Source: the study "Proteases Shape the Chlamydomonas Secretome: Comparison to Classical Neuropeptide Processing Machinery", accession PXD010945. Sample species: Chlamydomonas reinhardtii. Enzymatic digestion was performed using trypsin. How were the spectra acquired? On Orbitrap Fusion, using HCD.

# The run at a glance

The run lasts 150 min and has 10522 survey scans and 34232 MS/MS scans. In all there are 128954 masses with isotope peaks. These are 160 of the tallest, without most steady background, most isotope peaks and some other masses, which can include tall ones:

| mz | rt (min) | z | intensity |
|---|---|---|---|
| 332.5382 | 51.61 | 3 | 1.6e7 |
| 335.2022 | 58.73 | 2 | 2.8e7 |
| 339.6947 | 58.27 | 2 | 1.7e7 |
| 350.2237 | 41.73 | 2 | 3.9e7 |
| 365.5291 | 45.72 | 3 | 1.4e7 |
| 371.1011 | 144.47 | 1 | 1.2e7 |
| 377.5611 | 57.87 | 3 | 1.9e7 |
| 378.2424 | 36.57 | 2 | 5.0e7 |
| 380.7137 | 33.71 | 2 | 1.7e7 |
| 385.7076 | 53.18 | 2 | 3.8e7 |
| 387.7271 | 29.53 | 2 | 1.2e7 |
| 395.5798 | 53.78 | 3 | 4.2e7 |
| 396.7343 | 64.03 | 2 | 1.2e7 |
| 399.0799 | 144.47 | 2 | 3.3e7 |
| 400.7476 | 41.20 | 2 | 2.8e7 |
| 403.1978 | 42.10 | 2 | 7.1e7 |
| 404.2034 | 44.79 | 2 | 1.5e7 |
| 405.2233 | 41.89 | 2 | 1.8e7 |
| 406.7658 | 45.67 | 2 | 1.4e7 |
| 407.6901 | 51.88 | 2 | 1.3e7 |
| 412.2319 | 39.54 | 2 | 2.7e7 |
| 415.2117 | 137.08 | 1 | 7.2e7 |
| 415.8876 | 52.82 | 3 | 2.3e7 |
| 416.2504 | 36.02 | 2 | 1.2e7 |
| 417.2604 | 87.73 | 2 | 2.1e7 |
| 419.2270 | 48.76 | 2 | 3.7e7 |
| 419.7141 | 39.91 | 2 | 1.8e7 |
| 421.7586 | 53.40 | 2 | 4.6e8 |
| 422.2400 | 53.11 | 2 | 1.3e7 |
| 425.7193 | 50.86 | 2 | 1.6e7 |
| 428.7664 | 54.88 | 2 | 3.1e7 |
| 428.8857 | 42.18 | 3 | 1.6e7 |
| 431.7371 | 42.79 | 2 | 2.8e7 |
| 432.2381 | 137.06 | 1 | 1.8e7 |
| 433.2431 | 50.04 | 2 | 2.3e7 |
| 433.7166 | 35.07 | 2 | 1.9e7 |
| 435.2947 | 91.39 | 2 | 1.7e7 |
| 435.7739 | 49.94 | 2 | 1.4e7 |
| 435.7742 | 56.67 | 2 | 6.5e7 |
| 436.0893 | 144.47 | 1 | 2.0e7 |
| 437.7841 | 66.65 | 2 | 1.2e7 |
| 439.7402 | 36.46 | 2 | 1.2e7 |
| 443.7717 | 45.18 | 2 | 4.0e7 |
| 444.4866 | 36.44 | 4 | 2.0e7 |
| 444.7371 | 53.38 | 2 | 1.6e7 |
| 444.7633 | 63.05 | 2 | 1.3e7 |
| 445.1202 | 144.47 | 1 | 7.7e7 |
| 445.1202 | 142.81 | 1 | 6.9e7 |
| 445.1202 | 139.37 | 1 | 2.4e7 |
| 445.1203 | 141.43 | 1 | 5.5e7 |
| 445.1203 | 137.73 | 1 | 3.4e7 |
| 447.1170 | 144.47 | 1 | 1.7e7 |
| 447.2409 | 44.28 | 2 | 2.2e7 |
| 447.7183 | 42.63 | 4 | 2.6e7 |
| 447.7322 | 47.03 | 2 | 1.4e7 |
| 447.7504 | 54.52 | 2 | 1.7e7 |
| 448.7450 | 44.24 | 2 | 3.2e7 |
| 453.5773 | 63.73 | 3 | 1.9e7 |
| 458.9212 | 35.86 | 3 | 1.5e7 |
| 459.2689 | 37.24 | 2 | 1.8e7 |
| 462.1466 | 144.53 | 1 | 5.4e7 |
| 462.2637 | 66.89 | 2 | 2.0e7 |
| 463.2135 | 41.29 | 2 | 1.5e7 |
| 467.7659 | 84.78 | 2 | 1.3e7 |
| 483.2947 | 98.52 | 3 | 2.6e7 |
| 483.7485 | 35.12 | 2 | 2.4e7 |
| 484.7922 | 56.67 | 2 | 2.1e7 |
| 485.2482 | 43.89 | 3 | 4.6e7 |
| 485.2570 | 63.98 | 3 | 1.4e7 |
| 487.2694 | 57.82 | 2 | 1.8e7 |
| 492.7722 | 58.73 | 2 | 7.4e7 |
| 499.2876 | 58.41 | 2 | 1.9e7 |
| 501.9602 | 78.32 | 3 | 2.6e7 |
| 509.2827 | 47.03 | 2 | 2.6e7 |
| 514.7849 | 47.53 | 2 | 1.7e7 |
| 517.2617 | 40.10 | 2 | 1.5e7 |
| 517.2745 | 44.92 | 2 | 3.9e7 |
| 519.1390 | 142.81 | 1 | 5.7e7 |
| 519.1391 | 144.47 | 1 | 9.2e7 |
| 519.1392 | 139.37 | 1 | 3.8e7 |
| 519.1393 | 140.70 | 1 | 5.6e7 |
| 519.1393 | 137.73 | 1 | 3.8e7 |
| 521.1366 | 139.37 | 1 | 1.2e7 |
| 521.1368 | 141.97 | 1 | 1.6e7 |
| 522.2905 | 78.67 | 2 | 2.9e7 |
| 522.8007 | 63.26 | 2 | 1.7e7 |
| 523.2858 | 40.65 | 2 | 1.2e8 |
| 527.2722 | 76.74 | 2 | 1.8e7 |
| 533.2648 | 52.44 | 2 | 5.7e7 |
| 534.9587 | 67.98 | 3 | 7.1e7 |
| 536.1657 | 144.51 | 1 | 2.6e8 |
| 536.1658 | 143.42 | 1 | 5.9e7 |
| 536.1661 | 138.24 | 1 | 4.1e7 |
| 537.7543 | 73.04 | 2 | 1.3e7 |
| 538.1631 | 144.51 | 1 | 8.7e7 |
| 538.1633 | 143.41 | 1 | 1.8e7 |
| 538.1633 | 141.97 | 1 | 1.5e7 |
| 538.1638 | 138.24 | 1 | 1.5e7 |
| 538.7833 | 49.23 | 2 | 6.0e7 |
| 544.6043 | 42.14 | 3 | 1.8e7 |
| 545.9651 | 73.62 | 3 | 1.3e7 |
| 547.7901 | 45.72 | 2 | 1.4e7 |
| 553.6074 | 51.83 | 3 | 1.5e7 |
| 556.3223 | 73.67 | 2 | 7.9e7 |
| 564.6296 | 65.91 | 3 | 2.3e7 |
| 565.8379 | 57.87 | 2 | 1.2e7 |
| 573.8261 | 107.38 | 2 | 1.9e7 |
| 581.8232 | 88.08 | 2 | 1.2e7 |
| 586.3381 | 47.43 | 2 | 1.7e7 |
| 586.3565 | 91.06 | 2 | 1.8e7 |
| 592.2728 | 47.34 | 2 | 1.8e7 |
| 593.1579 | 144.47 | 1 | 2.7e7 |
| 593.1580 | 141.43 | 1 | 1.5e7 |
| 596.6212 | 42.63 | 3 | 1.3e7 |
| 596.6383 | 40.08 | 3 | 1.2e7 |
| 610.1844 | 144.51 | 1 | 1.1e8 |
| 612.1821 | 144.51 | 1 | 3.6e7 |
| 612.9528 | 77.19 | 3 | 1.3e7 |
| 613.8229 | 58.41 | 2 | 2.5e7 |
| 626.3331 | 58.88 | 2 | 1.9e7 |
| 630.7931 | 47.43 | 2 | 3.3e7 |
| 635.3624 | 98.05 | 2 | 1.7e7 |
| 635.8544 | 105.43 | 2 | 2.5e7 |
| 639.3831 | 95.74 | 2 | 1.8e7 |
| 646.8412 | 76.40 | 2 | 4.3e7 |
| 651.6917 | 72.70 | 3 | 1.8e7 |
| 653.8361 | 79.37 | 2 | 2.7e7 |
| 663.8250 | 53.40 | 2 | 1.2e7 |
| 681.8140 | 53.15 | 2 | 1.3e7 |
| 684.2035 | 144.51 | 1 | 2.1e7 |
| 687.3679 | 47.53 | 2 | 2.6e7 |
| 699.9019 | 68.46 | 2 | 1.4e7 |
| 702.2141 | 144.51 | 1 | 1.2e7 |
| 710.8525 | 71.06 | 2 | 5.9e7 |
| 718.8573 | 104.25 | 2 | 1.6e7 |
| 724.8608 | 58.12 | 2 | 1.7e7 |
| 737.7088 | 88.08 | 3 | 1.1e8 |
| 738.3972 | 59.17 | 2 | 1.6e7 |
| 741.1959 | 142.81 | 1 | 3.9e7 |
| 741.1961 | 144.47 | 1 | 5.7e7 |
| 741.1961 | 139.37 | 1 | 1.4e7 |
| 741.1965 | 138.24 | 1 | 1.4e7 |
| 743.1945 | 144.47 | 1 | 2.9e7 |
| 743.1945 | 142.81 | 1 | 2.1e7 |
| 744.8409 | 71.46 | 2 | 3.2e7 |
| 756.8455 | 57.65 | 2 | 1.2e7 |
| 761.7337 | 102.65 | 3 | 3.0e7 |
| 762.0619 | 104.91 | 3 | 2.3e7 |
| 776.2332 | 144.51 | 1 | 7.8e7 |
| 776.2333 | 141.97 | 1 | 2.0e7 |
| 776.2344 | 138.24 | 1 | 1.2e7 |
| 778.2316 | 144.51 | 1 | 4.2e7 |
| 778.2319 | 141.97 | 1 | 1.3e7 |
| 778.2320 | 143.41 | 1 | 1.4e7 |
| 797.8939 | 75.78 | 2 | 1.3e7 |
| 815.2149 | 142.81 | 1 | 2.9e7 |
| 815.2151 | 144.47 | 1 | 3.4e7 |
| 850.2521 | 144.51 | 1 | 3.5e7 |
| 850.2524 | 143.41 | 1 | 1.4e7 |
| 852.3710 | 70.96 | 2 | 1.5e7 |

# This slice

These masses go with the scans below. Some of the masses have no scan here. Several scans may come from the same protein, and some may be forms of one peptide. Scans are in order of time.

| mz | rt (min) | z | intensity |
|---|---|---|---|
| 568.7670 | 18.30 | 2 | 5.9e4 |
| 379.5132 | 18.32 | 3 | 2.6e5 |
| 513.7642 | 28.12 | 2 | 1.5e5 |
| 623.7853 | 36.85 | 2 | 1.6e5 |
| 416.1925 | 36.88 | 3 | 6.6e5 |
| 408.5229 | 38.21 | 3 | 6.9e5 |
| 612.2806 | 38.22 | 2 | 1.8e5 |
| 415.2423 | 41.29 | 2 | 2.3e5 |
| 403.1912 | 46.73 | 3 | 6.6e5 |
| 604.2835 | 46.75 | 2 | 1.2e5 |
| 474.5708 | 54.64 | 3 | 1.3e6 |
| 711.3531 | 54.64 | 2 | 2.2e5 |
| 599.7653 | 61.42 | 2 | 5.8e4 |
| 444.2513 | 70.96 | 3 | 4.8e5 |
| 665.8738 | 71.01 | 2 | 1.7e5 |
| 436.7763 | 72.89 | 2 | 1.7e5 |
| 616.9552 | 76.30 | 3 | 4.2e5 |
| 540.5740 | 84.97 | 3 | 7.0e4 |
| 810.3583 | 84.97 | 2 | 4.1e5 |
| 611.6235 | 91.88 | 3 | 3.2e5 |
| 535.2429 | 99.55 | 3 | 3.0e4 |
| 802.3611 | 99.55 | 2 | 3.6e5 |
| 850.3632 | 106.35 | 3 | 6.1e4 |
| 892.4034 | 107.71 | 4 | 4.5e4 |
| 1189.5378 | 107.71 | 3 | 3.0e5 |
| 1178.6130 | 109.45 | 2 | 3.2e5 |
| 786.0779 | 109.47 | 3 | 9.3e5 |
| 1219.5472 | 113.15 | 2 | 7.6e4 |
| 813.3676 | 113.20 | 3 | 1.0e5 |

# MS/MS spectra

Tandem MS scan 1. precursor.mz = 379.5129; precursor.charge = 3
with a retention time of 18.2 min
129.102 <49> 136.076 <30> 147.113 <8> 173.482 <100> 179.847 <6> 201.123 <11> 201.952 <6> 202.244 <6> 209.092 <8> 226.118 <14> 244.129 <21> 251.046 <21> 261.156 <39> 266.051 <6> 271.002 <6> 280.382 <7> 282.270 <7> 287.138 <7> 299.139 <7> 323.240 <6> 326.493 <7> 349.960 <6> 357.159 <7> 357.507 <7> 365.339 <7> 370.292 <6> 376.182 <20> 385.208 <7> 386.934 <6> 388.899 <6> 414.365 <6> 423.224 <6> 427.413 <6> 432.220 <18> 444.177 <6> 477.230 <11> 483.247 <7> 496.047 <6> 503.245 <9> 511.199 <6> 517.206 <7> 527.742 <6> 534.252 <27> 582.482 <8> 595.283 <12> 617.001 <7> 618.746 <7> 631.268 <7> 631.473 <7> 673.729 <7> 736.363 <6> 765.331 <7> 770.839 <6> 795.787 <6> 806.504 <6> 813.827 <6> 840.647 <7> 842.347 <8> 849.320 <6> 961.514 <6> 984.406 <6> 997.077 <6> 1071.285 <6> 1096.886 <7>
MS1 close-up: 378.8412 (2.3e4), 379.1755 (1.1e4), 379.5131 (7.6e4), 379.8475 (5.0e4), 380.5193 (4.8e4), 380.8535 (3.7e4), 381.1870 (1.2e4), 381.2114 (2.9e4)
Peptide matches: {"MKDLDGTDNK": "almost certain"}
From: phosphopyruvate hydratase (CHLRE_12g513200v5, A8JH98)
Peak assignments: 147.113: y1 | 261.156: y2 | 376.182: y3 | 477.230: y4 | 534.252: y5 | 503.245: y9^2+ | 129.102: y1-H2O | 244.129: y2-NH3 | 631.268: y6-H2O | 357.159: b3-H2O

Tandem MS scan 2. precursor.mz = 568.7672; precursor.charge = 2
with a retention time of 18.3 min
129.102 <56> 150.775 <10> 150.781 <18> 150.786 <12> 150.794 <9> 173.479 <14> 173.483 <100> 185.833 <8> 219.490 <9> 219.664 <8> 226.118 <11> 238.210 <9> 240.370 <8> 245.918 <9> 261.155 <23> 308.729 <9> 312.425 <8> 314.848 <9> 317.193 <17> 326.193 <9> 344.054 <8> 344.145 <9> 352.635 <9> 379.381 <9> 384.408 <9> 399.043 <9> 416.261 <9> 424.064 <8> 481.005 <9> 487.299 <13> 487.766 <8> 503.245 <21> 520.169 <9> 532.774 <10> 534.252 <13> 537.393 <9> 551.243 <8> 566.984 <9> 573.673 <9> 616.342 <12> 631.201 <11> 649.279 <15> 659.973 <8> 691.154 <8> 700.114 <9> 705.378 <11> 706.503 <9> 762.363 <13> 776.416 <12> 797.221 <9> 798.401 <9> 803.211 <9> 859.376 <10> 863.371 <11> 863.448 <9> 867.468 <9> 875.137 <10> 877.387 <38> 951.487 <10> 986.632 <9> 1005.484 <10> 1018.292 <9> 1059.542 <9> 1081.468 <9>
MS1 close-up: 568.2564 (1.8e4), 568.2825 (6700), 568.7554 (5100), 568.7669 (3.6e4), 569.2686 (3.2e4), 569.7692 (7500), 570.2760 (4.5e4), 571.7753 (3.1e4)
The same neutral mass as scan 1, at another charge and at about the same time. Shared peaks include scan 1's y2, y5 and y9^2+.
Peptide matches: {"MKDLDGTDNK": "almost certain"}
From: phosphopyruvate hydratase (CHLRE_12g513200v5, A8JH98)
Peak assignments: 261.155: y2 | 534.252: y5 | 649.279: y6 | 762.363: y7 | 877.387: y8 | 1005.484: y9 | 503.245: y9^2+ | 129.102: y1-H2O | 859.376: y8-H2O
Likely co-fragmented peptide: EEGGM[+15.9949]EAVAAR (2+), giving 317.193: y3 | 416.261: y4 | 487.299: y5 | 520.169: b5 | 616.342: y6

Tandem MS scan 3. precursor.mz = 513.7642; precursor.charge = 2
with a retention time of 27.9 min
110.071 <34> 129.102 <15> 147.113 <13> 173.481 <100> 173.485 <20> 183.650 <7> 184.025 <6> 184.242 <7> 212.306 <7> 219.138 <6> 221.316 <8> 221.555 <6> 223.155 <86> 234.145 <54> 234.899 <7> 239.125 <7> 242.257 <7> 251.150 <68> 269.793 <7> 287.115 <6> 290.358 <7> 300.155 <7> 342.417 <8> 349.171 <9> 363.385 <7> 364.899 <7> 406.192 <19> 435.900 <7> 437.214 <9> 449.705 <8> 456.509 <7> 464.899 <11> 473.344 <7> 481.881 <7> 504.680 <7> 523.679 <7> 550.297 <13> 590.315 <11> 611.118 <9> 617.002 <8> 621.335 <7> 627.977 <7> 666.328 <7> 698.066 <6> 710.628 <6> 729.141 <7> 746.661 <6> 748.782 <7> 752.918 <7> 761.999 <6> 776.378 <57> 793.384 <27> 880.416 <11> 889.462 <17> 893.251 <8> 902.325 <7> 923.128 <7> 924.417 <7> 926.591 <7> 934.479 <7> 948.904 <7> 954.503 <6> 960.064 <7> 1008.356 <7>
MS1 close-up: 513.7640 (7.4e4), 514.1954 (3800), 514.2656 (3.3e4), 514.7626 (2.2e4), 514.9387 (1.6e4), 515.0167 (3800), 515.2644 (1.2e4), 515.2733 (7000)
Peptide matches: {"HIADLAGN[+0.9840]SK": "almost certain"}
From: phosphopyruvate hydratase (CHLRE_12g513200v5, A8JH98)
Peak assignments: 147.113: y1 | 234.145: y2 | 349.171: y3 | 406.192: y4 | 590.315: y6 | 776.378: y8 | 889.462: y9 | 251.150: b2 | 437.214: b4 | 550.297: b5 | 621.335: b6 | 793.384: b8 | 880.416: b9 | 129.102: y1-H2O | 223.155: a2 | 300.155: int. IAD | 110.071: imm. H

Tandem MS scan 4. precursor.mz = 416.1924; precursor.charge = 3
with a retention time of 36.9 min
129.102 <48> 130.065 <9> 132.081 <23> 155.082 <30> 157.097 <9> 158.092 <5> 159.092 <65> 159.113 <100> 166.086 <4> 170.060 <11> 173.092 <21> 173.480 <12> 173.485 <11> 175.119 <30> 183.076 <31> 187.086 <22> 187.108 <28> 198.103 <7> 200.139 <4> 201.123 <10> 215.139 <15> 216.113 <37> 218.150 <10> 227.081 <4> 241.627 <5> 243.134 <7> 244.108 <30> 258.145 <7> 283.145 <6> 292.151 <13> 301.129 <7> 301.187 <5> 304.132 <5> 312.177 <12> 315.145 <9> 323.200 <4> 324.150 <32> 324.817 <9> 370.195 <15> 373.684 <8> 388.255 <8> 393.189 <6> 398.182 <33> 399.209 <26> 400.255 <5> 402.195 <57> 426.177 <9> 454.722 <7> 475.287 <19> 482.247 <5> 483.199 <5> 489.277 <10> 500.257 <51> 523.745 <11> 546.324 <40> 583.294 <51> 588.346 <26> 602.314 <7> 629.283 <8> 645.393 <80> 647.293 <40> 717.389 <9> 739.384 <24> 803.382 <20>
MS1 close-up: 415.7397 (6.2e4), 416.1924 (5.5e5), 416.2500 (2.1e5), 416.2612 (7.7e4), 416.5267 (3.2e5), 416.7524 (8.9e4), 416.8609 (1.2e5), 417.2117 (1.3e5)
Peptide matches: {"EAGWGVM[+15.9949]TSHR": "almost certain"}
From: phosphopyruvate hydratase (CHLRE_12g513200v5, A8JH98)
Peak assignments: 175.119: y1 | 312.177: y2 | 399.209: y3 | 500.257: y4 | 647.293: y5 | 324.150: y5^2+ | 373.684: y6^2+ | 803.382: y7 | 402.195: y7^2+ | 523.745: y9^2+ | 158.092: y1-NH3 | 482.247: y4-H2O | 241.627: y4-H2O^2+ | 583.294: y5-CH4SO | 629.283: y5-H2O | 292.151: y5-CH4SO^2+ | 315.145: y5-H2O^2+ | 739.384: y7-CH4SO | 370.195: y7-CH4SO^2+ | 393.189: y7-H2O^2+ | 183.076: b2-H2O | 426.177: b4-H2O | 483.199: b5-H2O | 173.092: a2 | 301.129: int. GWG | 304.132: int. GVM[+15.9949] | 159.092: imm. W
Likely co-fragmented peptide: SVVASGLAK (2+), giving 187.108: b2 | 218.150: y2 | 388.255: y4 | 475.287: y5 | 546.324: y6 | 645.393: y7

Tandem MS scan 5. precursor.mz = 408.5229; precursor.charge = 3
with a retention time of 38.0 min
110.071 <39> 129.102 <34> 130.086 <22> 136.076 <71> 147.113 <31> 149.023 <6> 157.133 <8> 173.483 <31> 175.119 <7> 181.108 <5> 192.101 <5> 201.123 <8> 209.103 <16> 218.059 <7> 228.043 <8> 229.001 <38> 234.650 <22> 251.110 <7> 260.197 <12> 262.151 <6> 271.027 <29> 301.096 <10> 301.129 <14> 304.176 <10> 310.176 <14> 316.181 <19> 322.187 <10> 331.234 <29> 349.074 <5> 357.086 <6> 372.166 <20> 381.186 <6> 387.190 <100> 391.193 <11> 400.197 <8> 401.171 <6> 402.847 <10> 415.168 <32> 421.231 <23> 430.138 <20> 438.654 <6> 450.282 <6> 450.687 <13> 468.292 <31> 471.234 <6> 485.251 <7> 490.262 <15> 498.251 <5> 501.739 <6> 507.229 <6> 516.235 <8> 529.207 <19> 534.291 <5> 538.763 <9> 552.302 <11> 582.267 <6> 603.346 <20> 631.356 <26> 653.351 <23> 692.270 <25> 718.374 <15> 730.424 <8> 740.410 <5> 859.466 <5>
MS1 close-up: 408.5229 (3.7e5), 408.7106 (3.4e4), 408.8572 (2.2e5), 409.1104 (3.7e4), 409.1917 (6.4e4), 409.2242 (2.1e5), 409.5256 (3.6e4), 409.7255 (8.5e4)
Peptide matches: {"M[+15.9949]GC[+57.0215]EVYHALK": "almost certain"}
From: phosphopyruvate hydratase (CHLRE_12g513200v5, A8JH98)
Peak assignments: 147.113: y1 | 260.197: y2 | 331.234: y3 | 468.292: y4 | 234.650: y4^2+ | 631.356: y5 | 316.181: y5^2+ | 730.424: y6 | 859.466: y7 | 538.763: y9^2+ | 129.102: y1-H2O | 130.086: y1-NH3 | 450.282: y4-H2O | 421.231: y7-H2O^2+ | 501.739: y8-NH3^2+ | 301.096: b3-CH4SO | 430.138: b4-CH4SO | 529.207: b5-CH4SO | 692.270: b6-CH4SO | 387.190: p-CH4SO^3+ | 402.847: p-NH3^3+ | 322.187: int. HAL | 372.166: int. YHA | 400.197: int. VYH | 471.234: int. VYHA | 485.251: int. YHAL | 110.071: imm. H | 136.076: imm. Y
Likely co-fragmented peptide: VDLVESR (2+), giving 175.119: y1 | 262.151: y2 | 391.193: y3 | 490.262: y4 | 603.346: y5 | 718.374: y6

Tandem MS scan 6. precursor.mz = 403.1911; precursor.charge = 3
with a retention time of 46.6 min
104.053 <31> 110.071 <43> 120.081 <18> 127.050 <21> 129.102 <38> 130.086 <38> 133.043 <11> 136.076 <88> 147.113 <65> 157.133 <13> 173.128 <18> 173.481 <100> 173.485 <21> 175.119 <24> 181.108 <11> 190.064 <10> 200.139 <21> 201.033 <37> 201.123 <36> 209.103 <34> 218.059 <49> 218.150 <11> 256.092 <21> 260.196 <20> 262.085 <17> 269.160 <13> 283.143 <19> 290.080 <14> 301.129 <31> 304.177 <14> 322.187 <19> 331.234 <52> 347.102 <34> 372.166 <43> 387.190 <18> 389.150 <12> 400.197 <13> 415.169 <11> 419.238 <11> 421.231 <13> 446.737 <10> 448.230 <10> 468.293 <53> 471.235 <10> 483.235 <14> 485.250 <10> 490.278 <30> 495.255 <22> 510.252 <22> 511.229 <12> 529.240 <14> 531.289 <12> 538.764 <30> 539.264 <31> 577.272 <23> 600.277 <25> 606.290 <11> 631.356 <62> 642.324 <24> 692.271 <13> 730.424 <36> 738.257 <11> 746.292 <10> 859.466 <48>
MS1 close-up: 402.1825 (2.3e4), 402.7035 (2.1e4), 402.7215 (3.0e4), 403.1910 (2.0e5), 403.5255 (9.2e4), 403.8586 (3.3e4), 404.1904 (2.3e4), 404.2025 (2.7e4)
Against scan 5, this peptide measures about 16.00 Da lighter. Shared peaks include that scan's y1, y2, y3, y4, y5, y6, y7 and y9^2+.
Peptide matches: {"MGC[+57.0215]EVYHALK": "almost certain"}
From: phosphopyruvate hydratase (CHLRE_12g513200v5, A8JH98)
Peak assignments: 147.113: y1 | 260.196: y2 | 331.234: y3 | 468.293: y4 | 631.356: y5 | 730.424: y6 | 859.466: y7 | 510.252: y8^2+ | 538.764: y9^2+ | 129.102: y1-H2O | 130.086: y1-NH3 | 421.231: y7-H2O^2+ | 322.187: int. HAL | 347.102: int. GC[+57.0215]E | 372.166: int. YHA | 389.150: int. C[+57.0215]EV | 400.197: int. VYH | 471.235: int. VYHA | 485.250: int. YHAL | 529.240: int. EVYH | 104.053: imm. M | 110.071: imm. H | 133.043: imm. C(cam) | 136.076: imm. Y | 539.264: y9^2+ isotope

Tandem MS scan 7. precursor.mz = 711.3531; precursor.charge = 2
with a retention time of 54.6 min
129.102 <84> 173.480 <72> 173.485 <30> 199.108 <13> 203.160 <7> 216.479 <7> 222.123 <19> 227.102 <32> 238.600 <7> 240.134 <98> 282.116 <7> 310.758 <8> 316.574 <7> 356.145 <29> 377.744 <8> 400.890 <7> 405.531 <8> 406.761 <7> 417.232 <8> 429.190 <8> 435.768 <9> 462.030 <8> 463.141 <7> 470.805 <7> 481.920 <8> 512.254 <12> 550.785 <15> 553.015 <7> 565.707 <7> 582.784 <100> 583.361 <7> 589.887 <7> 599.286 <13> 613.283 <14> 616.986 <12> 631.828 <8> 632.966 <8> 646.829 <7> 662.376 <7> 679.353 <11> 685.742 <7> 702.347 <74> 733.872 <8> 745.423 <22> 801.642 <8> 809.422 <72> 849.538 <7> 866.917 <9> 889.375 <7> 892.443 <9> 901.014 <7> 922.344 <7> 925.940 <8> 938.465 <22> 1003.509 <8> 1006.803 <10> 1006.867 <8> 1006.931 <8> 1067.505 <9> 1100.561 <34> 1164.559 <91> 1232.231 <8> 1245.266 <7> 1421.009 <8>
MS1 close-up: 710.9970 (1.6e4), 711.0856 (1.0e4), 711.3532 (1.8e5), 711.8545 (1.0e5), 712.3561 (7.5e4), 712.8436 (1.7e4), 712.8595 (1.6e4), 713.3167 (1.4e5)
Peptide matches: {"EKPEEPLSFM[+15.9949]AK": "almost certain"}
From: phosphopyruvate hydratase (CHLRE_12g513200v5, A8JH98)
Peak assignments: 512.254: y4 | 599.286: y5 | 809.422: y7 | 938.465: y8 | 1067.505: y9 | 1164.559: y10 | 582.784: y10^2+ | 646.829: y11^2+ | 613.283: b5 | 129.102: y1-H2O | 745.423: y7-CH4SO | 1003.509: y9-CH4SO | 1100.561: y10-CH4SO | 550.785: y10-CH4SO^2+ | 240.134: b2-H2O | 892.443: b8-H2O | 679.353: p-CH4SO^2+ | 702.347: p-H2O^2+ | 199.108: int. PE-CO | 227.102: int. PE | 356.145: int. PEE

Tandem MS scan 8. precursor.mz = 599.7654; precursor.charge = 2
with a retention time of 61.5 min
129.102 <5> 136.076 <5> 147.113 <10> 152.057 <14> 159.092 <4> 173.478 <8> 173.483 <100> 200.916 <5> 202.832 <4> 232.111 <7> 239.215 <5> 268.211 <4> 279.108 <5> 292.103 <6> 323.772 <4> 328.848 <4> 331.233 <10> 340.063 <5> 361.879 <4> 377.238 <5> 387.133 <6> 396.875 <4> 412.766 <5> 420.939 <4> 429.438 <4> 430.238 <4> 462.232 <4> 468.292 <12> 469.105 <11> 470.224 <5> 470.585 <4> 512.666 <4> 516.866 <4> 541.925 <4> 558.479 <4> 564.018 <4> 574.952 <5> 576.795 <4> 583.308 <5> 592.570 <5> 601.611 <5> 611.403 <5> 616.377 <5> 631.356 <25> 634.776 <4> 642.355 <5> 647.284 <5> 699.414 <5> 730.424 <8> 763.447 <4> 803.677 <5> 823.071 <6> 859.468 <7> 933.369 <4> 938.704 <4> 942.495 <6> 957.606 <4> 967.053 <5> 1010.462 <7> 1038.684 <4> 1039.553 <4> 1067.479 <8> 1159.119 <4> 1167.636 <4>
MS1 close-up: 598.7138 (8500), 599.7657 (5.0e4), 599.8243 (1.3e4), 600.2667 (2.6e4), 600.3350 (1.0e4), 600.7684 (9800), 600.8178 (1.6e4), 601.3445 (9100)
Against scan 6, this peptide measures about 9.04 Da lighter. Shared peaks include scan 6's y1, y3, y4, y5, y6 and y7.
Peptide matches: {"MGC[+47.9847]EVYHALK": "highly likely"}
From: phosphopyruvate hydratase (CHLRE_12g513200v5, A8JH98)
Peak assignments: 147.113: y1 | 331.233: y3 | 468.292: y4 | 631.356: y5 | 730.424: y6 | 859.468: y7 | 430.238: y7^2+ | 1010.462: y8 | 1067.479: y9 | 340.063: b3 | 469.105: b4 | 129.102: y1-H2O | 136.076: imm. Y

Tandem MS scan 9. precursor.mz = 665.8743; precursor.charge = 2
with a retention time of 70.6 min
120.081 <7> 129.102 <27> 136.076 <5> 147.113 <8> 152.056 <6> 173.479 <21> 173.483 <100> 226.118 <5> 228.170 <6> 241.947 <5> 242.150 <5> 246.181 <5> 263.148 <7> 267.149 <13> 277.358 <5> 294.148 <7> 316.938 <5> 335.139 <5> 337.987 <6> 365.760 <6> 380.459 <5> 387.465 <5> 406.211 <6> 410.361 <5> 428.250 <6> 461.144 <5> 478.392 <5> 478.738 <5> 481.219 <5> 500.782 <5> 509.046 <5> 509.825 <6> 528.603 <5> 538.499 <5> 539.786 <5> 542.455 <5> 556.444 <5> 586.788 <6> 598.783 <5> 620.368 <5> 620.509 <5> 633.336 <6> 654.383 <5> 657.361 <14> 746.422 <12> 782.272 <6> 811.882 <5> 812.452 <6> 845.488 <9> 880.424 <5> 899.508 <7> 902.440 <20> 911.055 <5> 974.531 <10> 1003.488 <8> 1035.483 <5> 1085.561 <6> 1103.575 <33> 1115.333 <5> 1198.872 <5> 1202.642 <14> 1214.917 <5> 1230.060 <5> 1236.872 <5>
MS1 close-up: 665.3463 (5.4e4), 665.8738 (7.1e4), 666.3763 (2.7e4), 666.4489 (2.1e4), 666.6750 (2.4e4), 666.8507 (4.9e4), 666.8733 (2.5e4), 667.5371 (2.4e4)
Peptide matches: {"KVEEVLNLC[+57.0215]VK": "almost certain"}
From: phosphopyruvate hydratase (CHLRE_12g513200v5, A8JH98)
Peak assignments: 147.113: y1 | 246.181: y2 | 406.211: y3 | 633.336: y5 | 746.422: y6 | 845.488: y7 | 974.531: y8 | 1103.575: y9 | 1202.642: y10 | 228.170: b2 | 812.452: b7 | 1085.561: b9 | 129.102: y1-H2O | 657.361: p-NH3^2+

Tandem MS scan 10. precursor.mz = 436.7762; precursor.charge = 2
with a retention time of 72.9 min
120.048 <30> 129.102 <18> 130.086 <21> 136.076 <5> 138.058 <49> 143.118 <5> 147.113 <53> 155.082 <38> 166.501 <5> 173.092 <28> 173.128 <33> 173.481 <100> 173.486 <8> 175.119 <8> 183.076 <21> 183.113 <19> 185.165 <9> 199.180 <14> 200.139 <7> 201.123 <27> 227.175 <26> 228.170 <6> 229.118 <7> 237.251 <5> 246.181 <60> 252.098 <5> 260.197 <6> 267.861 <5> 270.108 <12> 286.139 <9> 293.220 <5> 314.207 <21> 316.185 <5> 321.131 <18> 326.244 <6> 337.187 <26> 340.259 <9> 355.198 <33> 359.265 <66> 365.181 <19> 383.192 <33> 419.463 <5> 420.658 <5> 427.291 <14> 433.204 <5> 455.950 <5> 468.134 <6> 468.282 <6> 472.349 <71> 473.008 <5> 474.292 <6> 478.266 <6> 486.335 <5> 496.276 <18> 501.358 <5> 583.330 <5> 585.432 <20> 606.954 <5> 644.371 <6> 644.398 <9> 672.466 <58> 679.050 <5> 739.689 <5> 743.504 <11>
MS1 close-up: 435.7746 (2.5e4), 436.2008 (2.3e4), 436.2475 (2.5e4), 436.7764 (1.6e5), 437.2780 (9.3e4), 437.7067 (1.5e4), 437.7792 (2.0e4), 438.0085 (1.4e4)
Peptide matches: {"EASLLLVK": "almost certain"}
From: Elongation factor 3 (CHLRE_04g222700v5, A8ISZ1)
Peak assignments: 147.113: y1 | 246.181: y2 | 359.265: y3 | 472.349: y4 | 585.432: y5 | 293.220: y5^2+ | 672.466: y6 | 743.504: y7 | 129.102: y1-H2O | 130.086: y1-NH3 | 228.170: y2-H2O | 183.076: b2-H2O | 270.108: b3-H2O | 383.192: b4-H2O | 496.276: b5-H2O | 173.092: a2 | 173.128: int. SL-CO | 183.113: int. SL-H2O | 199.180: int. LL-CO | 201.123: int. SL | 227.175: int. LL | 314.207: int. SLL | 326.244: int. LLV | 340.259: int. LLL | 427.291: int. SLLL

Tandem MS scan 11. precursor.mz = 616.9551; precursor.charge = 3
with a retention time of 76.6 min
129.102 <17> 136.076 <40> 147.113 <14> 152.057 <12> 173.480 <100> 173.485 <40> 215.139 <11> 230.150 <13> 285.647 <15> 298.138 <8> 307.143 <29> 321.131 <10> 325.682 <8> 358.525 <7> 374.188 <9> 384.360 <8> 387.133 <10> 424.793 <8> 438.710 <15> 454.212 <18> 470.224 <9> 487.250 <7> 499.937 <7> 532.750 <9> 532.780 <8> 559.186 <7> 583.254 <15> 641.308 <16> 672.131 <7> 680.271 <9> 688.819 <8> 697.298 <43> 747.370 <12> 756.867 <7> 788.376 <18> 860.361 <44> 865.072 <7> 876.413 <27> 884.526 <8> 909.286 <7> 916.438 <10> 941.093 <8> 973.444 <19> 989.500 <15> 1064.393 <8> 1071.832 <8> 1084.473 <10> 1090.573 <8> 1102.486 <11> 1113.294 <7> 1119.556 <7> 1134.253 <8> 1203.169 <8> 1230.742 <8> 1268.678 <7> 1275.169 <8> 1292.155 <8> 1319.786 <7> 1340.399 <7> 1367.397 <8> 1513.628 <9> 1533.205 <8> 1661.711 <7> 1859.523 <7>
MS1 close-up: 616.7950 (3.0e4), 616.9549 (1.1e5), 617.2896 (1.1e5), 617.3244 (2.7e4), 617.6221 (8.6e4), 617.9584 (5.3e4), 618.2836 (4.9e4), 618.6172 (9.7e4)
Peptide matches: {"TKEQM[+15.9949]LELYNEFC[+57.0215]K": "almost certain"}
From: phosphopyruvate hydratase (CHLRE_12g513200v5, A8JH98)
Peak assignments: 147.113: y1 | 307.143: y2 | 454.212: y3 | 583.254: y4 | 697.298: y5 | 860.361: y6 | 973.444: y7 | 1102.486: y8 | 230.150: b2 | 487.250: b4 | 747.370: b6 | 374.188: b6^2+ | 876.413: b7 | 438.710: b7^2+ | 989.500: b8 | 129.102: y1-H2O | 680.271: y5-NH3 | 1084.473: y8-H2O | 470.224: b4-NH3 | 136.076: imm. Y

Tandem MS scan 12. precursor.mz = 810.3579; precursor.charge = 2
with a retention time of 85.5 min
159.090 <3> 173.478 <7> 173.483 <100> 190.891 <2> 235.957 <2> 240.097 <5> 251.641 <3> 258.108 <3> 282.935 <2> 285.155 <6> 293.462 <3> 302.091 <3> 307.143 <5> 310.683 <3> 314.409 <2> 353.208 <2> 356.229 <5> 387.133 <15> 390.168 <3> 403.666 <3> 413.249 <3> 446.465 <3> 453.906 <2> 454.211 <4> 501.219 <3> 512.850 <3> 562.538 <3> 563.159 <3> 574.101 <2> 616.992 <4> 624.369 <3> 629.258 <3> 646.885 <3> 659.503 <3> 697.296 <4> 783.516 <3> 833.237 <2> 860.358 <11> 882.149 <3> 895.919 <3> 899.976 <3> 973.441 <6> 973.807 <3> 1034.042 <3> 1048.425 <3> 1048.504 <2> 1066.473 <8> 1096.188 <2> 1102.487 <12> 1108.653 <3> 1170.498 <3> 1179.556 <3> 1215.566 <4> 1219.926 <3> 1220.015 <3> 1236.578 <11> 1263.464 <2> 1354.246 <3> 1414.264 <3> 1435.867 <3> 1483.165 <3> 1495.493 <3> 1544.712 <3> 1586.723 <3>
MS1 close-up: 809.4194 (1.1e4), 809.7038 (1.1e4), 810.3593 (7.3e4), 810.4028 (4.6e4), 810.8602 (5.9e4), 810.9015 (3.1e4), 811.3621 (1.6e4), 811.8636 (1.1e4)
Against scan 11, this peptide measures about 229.14 Da lighter. Recurring here: scan 11's y2, y3, y5, y6, y7 and y8. Shifted by that mass: that scan's b4 to 258.108 (b2 here).
Peptide matches: {"EQM[+15.9949]LELYNEFC[+57.0215]K": "almost certain"}
From: phosphopyruvate hydratase (CHLRE_12g513200v5, A8JH98)
Peak assignments: 307.143: y2 | 454.211: y3 | 697.296: y5 | 860.358: y6 | 973.441: y7 | 1102.487: y8 | 1215.566: y9 | 258.108: b2 | 240.097: b2-H2O | 387.133: b3-H2O | 629.258: b5-H2O | 390.168: int. M[+15.9949]LE

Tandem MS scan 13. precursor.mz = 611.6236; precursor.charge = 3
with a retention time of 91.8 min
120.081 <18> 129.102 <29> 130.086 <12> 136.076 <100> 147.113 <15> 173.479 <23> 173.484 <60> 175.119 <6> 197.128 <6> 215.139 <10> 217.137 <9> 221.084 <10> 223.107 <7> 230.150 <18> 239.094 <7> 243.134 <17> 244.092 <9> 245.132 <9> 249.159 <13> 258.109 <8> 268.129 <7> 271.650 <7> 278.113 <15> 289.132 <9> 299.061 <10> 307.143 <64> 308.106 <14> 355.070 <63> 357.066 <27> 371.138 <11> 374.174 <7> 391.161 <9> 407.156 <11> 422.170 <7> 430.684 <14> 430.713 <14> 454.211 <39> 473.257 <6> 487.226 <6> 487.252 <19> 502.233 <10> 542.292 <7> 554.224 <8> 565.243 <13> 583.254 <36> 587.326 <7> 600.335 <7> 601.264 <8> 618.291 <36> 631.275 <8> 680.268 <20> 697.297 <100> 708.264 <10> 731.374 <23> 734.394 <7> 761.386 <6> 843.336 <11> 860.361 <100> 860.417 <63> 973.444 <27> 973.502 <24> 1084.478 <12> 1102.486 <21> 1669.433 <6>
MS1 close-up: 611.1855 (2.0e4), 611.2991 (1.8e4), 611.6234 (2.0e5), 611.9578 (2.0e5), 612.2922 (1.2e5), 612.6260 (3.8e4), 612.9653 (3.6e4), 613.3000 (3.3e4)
Against scan 11, the neutral mass is about 15.99 Da lighter. The peaks in common include that scan's y1, y2, y3, y4, y5, y6, y7 and y8. Moved by the same mass, divided by the ion's charge: that scan's b6 to 731.374, b7 to 860.417, b7^2+ to 430.713, b8 to 973.502.
Peptide matches: {"TKEQMLELYNEFC[+57.0215]K": "almost certain"}
From: phosphopyruvate hydratase (CHLRE_12g513200v5, A8JH98)
Peak assignments: 147.113: y1 | 307.143: y2 | 454.211: y3 | 583.254: y4 | 697.297: y5 | 860.361: y6 | 430.684: y6^2+ | 973.444: y7 | 487.226: y7^2+ | 1102.486: y8 | 230.150: b2 | 487.252: b4 | 618.291: b5 | 731.374: b6 | 860.417: b7 | 430.713: b7^2+ | 973.502: b8 | 129.102: y1-H2O | 130.086: y1-NH3 | 289.132: y2-H2O | 565.243: y4-H2O | 680.268: y5-NH3 | 843.336: y6-NH3 | 422.170: y6-NH3^2+ | 1084.478: y8-H2O | 601.264: b5-NH3 | 215.139: int. LE-CO | 217.137: int. ML-CO | 243.134: int. LE | 244.092: int. NE | 245.132: int. ML | 258.109: int. EQ | 278.113: int. YN | 308.106: int. FC[+57.0215] | 374.174: int. MLE | 391.161: int. NEF | 407.156: int. YNE | 502.233: int. EQML | 554.224: int. YNEF | 120.081: imm. F | 136.076: imm. Y

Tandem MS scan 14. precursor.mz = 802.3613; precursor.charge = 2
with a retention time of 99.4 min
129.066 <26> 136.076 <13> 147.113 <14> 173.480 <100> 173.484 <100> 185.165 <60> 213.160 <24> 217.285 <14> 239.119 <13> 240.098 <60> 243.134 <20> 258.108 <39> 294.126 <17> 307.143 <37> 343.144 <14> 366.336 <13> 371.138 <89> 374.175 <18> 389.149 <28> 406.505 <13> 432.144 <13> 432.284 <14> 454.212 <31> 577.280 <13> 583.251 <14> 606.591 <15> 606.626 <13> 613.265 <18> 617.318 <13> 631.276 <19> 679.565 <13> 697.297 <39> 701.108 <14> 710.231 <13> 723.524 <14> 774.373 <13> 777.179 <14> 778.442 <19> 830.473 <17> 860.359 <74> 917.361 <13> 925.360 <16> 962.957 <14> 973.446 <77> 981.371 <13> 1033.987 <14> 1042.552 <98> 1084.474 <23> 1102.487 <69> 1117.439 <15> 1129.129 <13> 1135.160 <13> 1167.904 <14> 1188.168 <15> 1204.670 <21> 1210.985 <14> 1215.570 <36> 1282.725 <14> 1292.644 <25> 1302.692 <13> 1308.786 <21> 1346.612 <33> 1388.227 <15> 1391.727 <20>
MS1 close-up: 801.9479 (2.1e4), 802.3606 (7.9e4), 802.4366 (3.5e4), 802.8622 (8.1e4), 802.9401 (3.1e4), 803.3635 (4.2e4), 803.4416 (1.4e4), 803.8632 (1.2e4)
Relative to scan 12, this peptide measures about 15.99 Da lighter. Recurring here: that scan's b2, y2, y3, y5, y6, y7, y8 and y9.
Peptide matches: {"EQMLELYNEFC[+57.0215]K": "almost certain"}
From: phosphopyruvate hydratase (CHLRE_12g513200v5, A8JH98)
Peak assignments: 147.113: y1 | 307.143: y2 | 454.212: y3 | 583.251: y4 | 697.297: y5 | 860.359: y6 | 973.446: y7 | 1102.487: y8 | 1215.570: y9 | 1346.612: y10 | 258.108: b2 | 389.149: b3 | 631.276: b5 | 1084.474: y8-H2O | 240.098: b2-H2O | 371.138: b3-H2O | 613.265: b5-H2O | 243.134: int. LE | 374.175: int. MLE | 136.076: imm. Y

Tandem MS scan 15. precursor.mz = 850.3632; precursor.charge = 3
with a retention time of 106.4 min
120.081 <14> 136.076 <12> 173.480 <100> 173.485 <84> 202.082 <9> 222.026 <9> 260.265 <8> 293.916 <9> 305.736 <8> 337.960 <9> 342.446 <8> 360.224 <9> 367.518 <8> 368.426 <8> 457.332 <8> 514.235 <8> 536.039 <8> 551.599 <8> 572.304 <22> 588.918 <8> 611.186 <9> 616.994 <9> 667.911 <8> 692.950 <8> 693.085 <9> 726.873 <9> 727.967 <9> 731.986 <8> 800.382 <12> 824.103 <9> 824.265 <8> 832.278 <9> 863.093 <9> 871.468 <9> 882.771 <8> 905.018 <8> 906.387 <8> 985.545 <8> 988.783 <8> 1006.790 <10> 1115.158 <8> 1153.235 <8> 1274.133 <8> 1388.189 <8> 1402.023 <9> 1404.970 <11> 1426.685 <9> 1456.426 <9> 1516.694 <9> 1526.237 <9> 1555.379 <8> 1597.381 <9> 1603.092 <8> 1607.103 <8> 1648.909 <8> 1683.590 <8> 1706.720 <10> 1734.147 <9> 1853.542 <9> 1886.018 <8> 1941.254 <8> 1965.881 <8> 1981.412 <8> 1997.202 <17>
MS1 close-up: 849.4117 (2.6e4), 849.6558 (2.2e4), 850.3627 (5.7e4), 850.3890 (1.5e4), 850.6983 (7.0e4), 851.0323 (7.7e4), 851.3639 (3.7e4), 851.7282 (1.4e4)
Peptide matches: {"IGM[+15.9949]DVASSEFYTEDGMYDLDFK": "about even"}
From: phosphopyruvate hydratase (CHLRE_12g513200v5, A8JH98), if the peptide is right
Peak assignments: 800.382: y6 | 906.387: b9 | 514.235: b5-H2O | 120.081: imm. F | 136.076: imm. Y

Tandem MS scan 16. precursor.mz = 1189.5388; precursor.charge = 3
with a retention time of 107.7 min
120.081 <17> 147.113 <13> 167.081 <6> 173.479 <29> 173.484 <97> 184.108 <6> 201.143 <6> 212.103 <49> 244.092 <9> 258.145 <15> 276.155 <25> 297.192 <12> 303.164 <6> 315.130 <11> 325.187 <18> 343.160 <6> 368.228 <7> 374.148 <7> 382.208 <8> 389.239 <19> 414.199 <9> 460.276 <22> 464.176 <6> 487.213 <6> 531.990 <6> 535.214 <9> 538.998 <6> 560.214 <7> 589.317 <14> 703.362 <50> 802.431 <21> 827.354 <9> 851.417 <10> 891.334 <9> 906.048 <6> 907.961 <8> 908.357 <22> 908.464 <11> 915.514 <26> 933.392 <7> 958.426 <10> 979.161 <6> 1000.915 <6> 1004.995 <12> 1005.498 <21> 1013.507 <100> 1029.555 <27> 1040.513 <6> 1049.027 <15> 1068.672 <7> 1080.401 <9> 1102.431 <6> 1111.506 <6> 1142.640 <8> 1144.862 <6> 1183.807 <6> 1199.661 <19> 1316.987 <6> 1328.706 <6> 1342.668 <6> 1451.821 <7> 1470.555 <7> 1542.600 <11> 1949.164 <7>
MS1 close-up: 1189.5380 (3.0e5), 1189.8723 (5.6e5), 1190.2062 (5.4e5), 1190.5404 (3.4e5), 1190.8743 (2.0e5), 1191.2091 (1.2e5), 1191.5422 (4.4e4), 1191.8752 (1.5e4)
Peptide matches: {"YGQDAC[+57.0215]NVGDEGGFAPNIGSNDEGLNLVNEAIEK": "almost certain"}
From: phosphopyruvate hydratase (CHLRE_12g513200v5, A8JH98)
Peak assignments: 147.113: y1 | 276.155: y2 | 389.239: y3 | 460.276: y4 | 589.317: y5 | 703.362: y6 | 802.431: y7 | 915.514: y8 | 1029.555: y9 | 1142.640: y10 | 1199.661: y11 | 1328.706: y12 | 851.417: y16^2+ | 907.961: y17^2+ | 1013.507: y19^2+ | 1049.027: y20^2+ | 464.176: b4 | 535.214: b5 | 908.357: b8 | 1080.401: b10 | 1470.555: b14 | 258.145: y2-H2O | 1004.995: y19-NH3^2+ | 1040.513: y20-NH3^2+ | 891.334: b8-NH3 | 184.108: int. PN-CO | 212.103: int. PN | 244.092: int. QD | 315.130: int. QDA | 325.187: int. PNI | 343.160: int. VNE | 374.148: int. C[+57.0215]NV | 382.208: int. PNIG | 414.199: int. EGLN | 120.081: imm. F | 908.464: y17^2+ isotope | 1005.498: y19-NH3^2+ isotope

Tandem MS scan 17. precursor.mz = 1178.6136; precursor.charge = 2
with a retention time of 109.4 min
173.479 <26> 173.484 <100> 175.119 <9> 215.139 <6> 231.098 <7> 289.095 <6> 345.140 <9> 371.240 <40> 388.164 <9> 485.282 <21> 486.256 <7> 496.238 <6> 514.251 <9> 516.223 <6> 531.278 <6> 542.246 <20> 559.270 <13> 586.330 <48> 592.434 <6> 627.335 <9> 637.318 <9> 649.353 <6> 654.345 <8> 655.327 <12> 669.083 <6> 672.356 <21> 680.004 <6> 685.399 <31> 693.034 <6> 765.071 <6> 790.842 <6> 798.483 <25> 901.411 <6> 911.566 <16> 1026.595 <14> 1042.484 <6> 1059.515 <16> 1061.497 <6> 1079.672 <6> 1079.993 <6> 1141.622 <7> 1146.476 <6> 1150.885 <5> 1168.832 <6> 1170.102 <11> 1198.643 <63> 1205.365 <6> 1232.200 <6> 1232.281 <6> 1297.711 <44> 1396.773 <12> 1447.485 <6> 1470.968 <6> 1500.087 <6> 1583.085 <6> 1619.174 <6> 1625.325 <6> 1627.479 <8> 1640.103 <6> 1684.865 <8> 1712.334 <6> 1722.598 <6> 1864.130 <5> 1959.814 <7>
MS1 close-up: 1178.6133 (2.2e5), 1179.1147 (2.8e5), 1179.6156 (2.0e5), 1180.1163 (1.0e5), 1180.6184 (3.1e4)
Peptide matches: {"LTTENIC[+57.0215]QVVGDDILVTNPVR": "almost certain"}
From: phosphopyruvate hydratase (CHLRE_12g513200v5, A8JH98)
Peak assignments: 175.119: y1 | 371.240: y3 | 485.282: y4 | 586.330: y5 | 685.399: y6 | 798.483: y7 | 911.566: y8 | 1026.595: y9 | 1141.622: y10 | 1198.643: y11 | 1297.711: y12 | 649.353: y12^2+ | 1396.773: y13 | 1684.865: y15 | 215.139: b2 | 559.270: b5 | 672.356: b6 | 1059.515: b9 | 542.246: b5-NH3 | 654.345: b6-H2O | 655.327: b6-NH3 | 1042.484: b9-NH3 | 531.278: a5 | 1170.102: p-NH3^2+ | 231.098: int. TE | 289.095: int. C[+57.0215]Q | 345.140: int. TEN | 388.164: int. NIC[+57.0215] | 516.223: int. NIC[+57.0215]Q

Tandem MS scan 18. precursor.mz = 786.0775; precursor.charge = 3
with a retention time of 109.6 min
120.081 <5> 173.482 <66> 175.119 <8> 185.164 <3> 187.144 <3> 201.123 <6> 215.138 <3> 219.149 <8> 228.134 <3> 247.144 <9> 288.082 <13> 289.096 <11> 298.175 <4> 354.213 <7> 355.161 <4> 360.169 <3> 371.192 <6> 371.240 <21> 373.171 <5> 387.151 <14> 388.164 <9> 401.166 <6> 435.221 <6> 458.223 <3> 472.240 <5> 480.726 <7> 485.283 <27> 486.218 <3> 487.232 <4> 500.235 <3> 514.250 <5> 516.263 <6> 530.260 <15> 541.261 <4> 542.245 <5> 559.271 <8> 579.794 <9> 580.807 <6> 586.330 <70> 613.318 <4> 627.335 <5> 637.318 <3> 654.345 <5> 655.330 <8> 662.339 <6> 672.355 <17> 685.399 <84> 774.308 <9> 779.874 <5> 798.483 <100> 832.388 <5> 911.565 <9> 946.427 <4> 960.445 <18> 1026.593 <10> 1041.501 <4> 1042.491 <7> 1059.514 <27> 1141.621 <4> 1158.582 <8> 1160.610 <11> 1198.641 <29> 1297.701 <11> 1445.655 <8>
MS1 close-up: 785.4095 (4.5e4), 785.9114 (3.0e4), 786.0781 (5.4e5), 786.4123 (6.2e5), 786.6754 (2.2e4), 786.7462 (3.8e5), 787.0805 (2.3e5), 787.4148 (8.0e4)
The same neutral mass as scan 17, at another charge and at about the same time. Recurring here: that scan's y5, y6, y7, y8, y9, y10, y11 and y12.
Peptide matches: {"LTTENIC[+57.0215]QVVGDDILVTNPVR": "almost certain"}
From: phosphopyruvate hydratase (CHLRE_12g513200v5, A8JH98)
Peak assignments: 175.119: y1 | 371.240: y3 | 485.283: y4 | 586.330: y5 | 685.399: y6 | 798.483: y7 | 911.565: y8 | 1026.593: y9 | 1141.621: y10 | 1198.641: y11 | 1297.701: y12 | 215.138: b2 | 559.271: b5 | 672.355: b6 | 832.388: b7 | 960.445: b8 | 1059.514: b9 | 1158.582: b10 | 1445.655: b13 | 354.213: y3-NH3 | 298.175: b3-H2O | 541.261: b5-H2O | 542.245: b5-NH3 | 654.345: b6-H2O | 655.330: b6-NH3 | 1041.501: b9-H2O | 1042.491: b9-NH3 | 187.144: a2 | 201.123: int. VT | 228.134: int. NI | 288.082: int. GDD | 289.096: int. C[+57.0215]Q | 371.192: int. VVGD | 387.151: int. VGDD | 388.164: int. NIC[+57.0215] | 401.166: int. GDDI | 458.223: int. TENI | 487.232: int. C[+57.0215]QVV

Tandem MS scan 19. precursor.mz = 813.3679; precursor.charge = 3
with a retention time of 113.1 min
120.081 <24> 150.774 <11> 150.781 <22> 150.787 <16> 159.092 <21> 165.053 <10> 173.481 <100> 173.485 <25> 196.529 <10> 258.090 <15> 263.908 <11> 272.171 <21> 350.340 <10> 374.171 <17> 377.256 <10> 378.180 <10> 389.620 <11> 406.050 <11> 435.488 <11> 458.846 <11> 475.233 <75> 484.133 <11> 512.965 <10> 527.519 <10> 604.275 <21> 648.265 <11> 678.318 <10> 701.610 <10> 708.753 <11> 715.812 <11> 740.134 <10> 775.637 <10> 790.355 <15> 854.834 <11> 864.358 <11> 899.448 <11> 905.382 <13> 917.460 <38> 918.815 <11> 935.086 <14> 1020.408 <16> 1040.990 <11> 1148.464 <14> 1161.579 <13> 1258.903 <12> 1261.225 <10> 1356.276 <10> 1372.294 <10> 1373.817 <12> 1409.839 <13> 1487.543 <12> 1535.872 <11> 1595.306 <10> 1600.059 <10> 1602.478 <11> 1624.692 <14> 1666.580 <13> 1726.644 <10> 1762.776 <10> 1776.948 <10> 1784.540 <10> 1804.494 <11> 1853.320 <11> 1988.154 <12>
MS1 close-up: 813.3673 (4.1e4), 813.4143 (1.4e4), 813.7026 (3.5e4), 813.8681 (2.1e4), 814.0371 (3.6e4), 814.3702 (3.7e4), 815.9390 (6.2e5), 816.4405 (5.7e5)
Peptide matches: {"YPVISIEDPFEQDDWEPC[+57.0215]AK": "highly likely"}
From: phosphopyruvate hydratase (CHLRE_12g513200v5, A8JH98)
Peak assignments: 378.180: y3 | 475.233: y4 | 604.275: y5 | 790.355: y6 | 905.382: y7 | 1020.408: y8 | 1148.464: y9 | 917.460: b8 | 1161.579: b10 | 899.448: b8-H2O | 374.171: int. PFE | 120.081: imm. F | 159.092: imm. W

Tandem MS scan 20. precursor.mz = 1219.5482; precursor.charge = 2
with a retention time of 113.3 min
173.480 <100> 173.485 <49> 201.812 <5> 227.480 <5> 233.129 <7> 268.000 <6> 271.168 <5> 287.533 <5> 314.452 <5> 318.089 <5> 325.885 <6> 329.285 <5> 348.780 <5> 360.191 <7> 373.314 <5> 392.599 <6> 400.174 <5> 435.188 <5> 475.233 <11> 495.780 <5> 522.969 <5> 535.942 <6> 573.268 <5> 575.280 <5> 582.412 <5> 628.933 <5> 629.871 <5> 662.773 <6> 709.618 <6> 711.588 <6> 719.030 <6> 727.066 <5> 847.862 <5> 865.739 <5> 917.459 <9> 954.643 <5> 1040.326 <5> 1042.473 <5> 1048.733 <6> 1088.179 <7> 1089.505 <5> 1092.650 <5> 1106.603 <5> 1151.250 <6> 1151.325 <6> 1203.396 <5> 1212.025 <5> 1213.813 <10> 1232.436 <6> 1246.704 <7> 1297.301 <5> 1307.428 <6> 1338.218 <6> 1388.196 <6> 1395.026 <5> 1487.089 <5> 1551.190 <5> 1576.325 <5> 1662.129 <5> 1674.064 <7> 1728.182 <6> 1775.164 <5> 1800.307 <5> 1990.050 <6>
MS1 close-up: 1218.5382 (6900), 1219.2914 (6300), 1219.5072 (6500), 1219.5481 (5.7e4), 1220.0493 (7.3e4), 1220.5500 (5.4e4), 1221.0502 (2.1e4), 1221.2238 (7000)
Peptide matches: {"YPVISIEDPFEQDDWEPC[+57.0215]AK": "about even"}
From: phosphopyruvate hydratase (CHLRE_12g513200v5, A8JH98), if the peptide is right
Peak assignments: 475.233: y4 | 1089.505: y18^2+ | 360.191: b3 | 917.459: b8 | 233.129: a2

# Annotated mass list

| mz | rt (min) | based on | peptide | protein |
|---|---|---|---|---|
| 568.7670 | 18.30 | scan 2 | MKDLDGTDNK | phosphopyruvate hydratase (A8JH98) |
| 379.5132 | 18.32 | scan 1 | MKDLDGTDNK | phosphopyruvate hydratase (A8JH98) |
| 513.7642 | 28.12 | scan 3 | HIADLAGN[+0.9840]SK | phosphopyruvate hydratase (A8JH98) |
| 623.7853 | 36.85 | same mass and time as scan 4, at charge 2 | EAGWGVM[+15.9949]TSHR | phosphopyruvate hydratase (A8JH98) |
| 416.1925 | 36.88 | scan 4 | EAGWGVM[+15.9949]TSHR | phosphopyruvate hydratase (A8JH98) |
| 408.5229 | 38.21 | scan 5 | M[+15.9949]GC[+57.0215]EVYHALK | phosphopyruvate hydratase (A8JH98) |
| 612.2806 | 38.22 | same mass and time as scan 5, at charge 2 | M[+15.9949]GC[+57.0215]EVYHALK | phosphopyruvate hydratase (A8JH98) |
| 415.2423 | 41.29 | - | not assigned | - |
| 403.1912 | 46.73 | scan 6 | MGC[+57.0215]EVYHALK | phosphopyruvate hydratase (A8JH98) |
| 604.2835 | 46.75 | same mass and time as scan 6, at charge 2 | MGC[+57.0215]EVYHALK | phosphopyruvate hydratase (A8JH98) |
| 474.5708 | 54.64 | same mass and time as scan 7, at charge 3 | EKPEEPLSFM[+15.9949]AK | phosphopyruvate hydratase (A8JH98) |
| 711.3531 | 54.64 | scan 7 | EKPEEPLSFM[+15.9949]AK | phosphopyruvate hydratase (A8JH98) |
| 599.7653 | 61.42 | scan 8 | MGC[+47.9847]EVYHALK | phosphopyruvate hydratase (A8JH98) |
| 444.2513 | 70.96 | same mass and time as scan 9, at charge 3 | KVEEVLNLC[+57.0215]VK | phosphopyruvate hydratase (A8JH98) |
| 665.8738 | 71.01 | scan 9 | KVEEVLNLC[+57.0215]VK | phosphopyruvate hydratase (A8JH98) |
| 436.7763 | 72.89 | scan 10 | EASLLLVK | Elongation factor 3 (A8ISZ1) |
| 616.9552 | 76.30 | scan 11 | TKEQM[+15.9949]LELYNEFC[+57.0215]K | phosphopyruvate hydratase (A8JH98) |
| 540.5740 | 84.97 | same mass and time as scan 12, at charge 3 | EQM[+15.9949]LELYNEFC[+57.0215]K | phosphopyruvate hydratase (A8JH98) |
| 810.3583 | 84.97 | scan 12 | EQM[+15.9949]LELYNEFC[+57.0215]K | phosphopyruvate hydratase (A8JH98) |
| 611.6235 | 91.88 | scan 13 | TKEQMLELYNEFC[+57.0215]K | phosphopyruvate hydratase (A8JH98) |
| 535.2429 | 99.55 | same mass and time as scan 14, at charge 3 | EQMLELYNEFC[+57.0215]K | phosphopyruvate hydratase (A8JH98) |
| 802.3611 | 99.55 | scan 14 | EQMLELYNEFC[+57.0215]K | phosphopyruvate hydratase (A8JH98) |
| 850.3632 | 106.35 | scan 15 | IGM[+15.9949]DVASSEFYTEDGMYDLDFK (uncertain) | phosphopyruvate hydratase (A8JH98), if the peptide is right |
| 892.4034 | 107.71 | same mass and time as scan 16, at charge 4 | YGQDAC[+57.0215]NVGDEGGFAPNIGSNDEGLNLVNEAIEK | phosphopyruvate hydratase (A8JH98) |
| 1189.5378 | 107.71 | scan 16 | YGQDAC[+57.0215]NVGDEGGFAPNIGSNDEGLNLVNEAIEK | phosphopyruvate hydratase (A8JH98) |
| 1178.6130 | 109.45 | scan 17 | LTTENIC[+57.0215]QVVGDDILVTNPVR | phosphopyruvate hydratase (A8JH98) |
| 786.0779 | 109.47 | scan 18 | LTTENIC[+57.0215]QVVGDDILVTNPVR | phosphopyruvate hydratase (A8JH98) |
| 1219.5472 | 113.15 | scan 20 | YPVISIEDPFEQDDWEPC[+57.0215]AK (uncertain) | phosphopyruvate hydratase (A8JH98), if the peptide is right |
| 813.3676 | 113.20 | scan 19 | YPVISIEDPFEQDDWEPC[+57.0215]AK | phosphopyruvate hydratase (A8JH98) |

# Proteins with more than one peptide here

- Scans 1, 2, 3, 4, 5, 6, 7, 8, 9, 11, 12, 13, 14, 16, 17, 18 and 19: 11 peptides of phosphopyruvate hydratase (CHLRE_12g513200v5, A8JH98). These scans cover residues 15-37, 136-145, 175-184, 226-235, 242-275, 316-329, 331-371 and 406-416 of its 477 residues. Scans 15 and 20 may belong here too.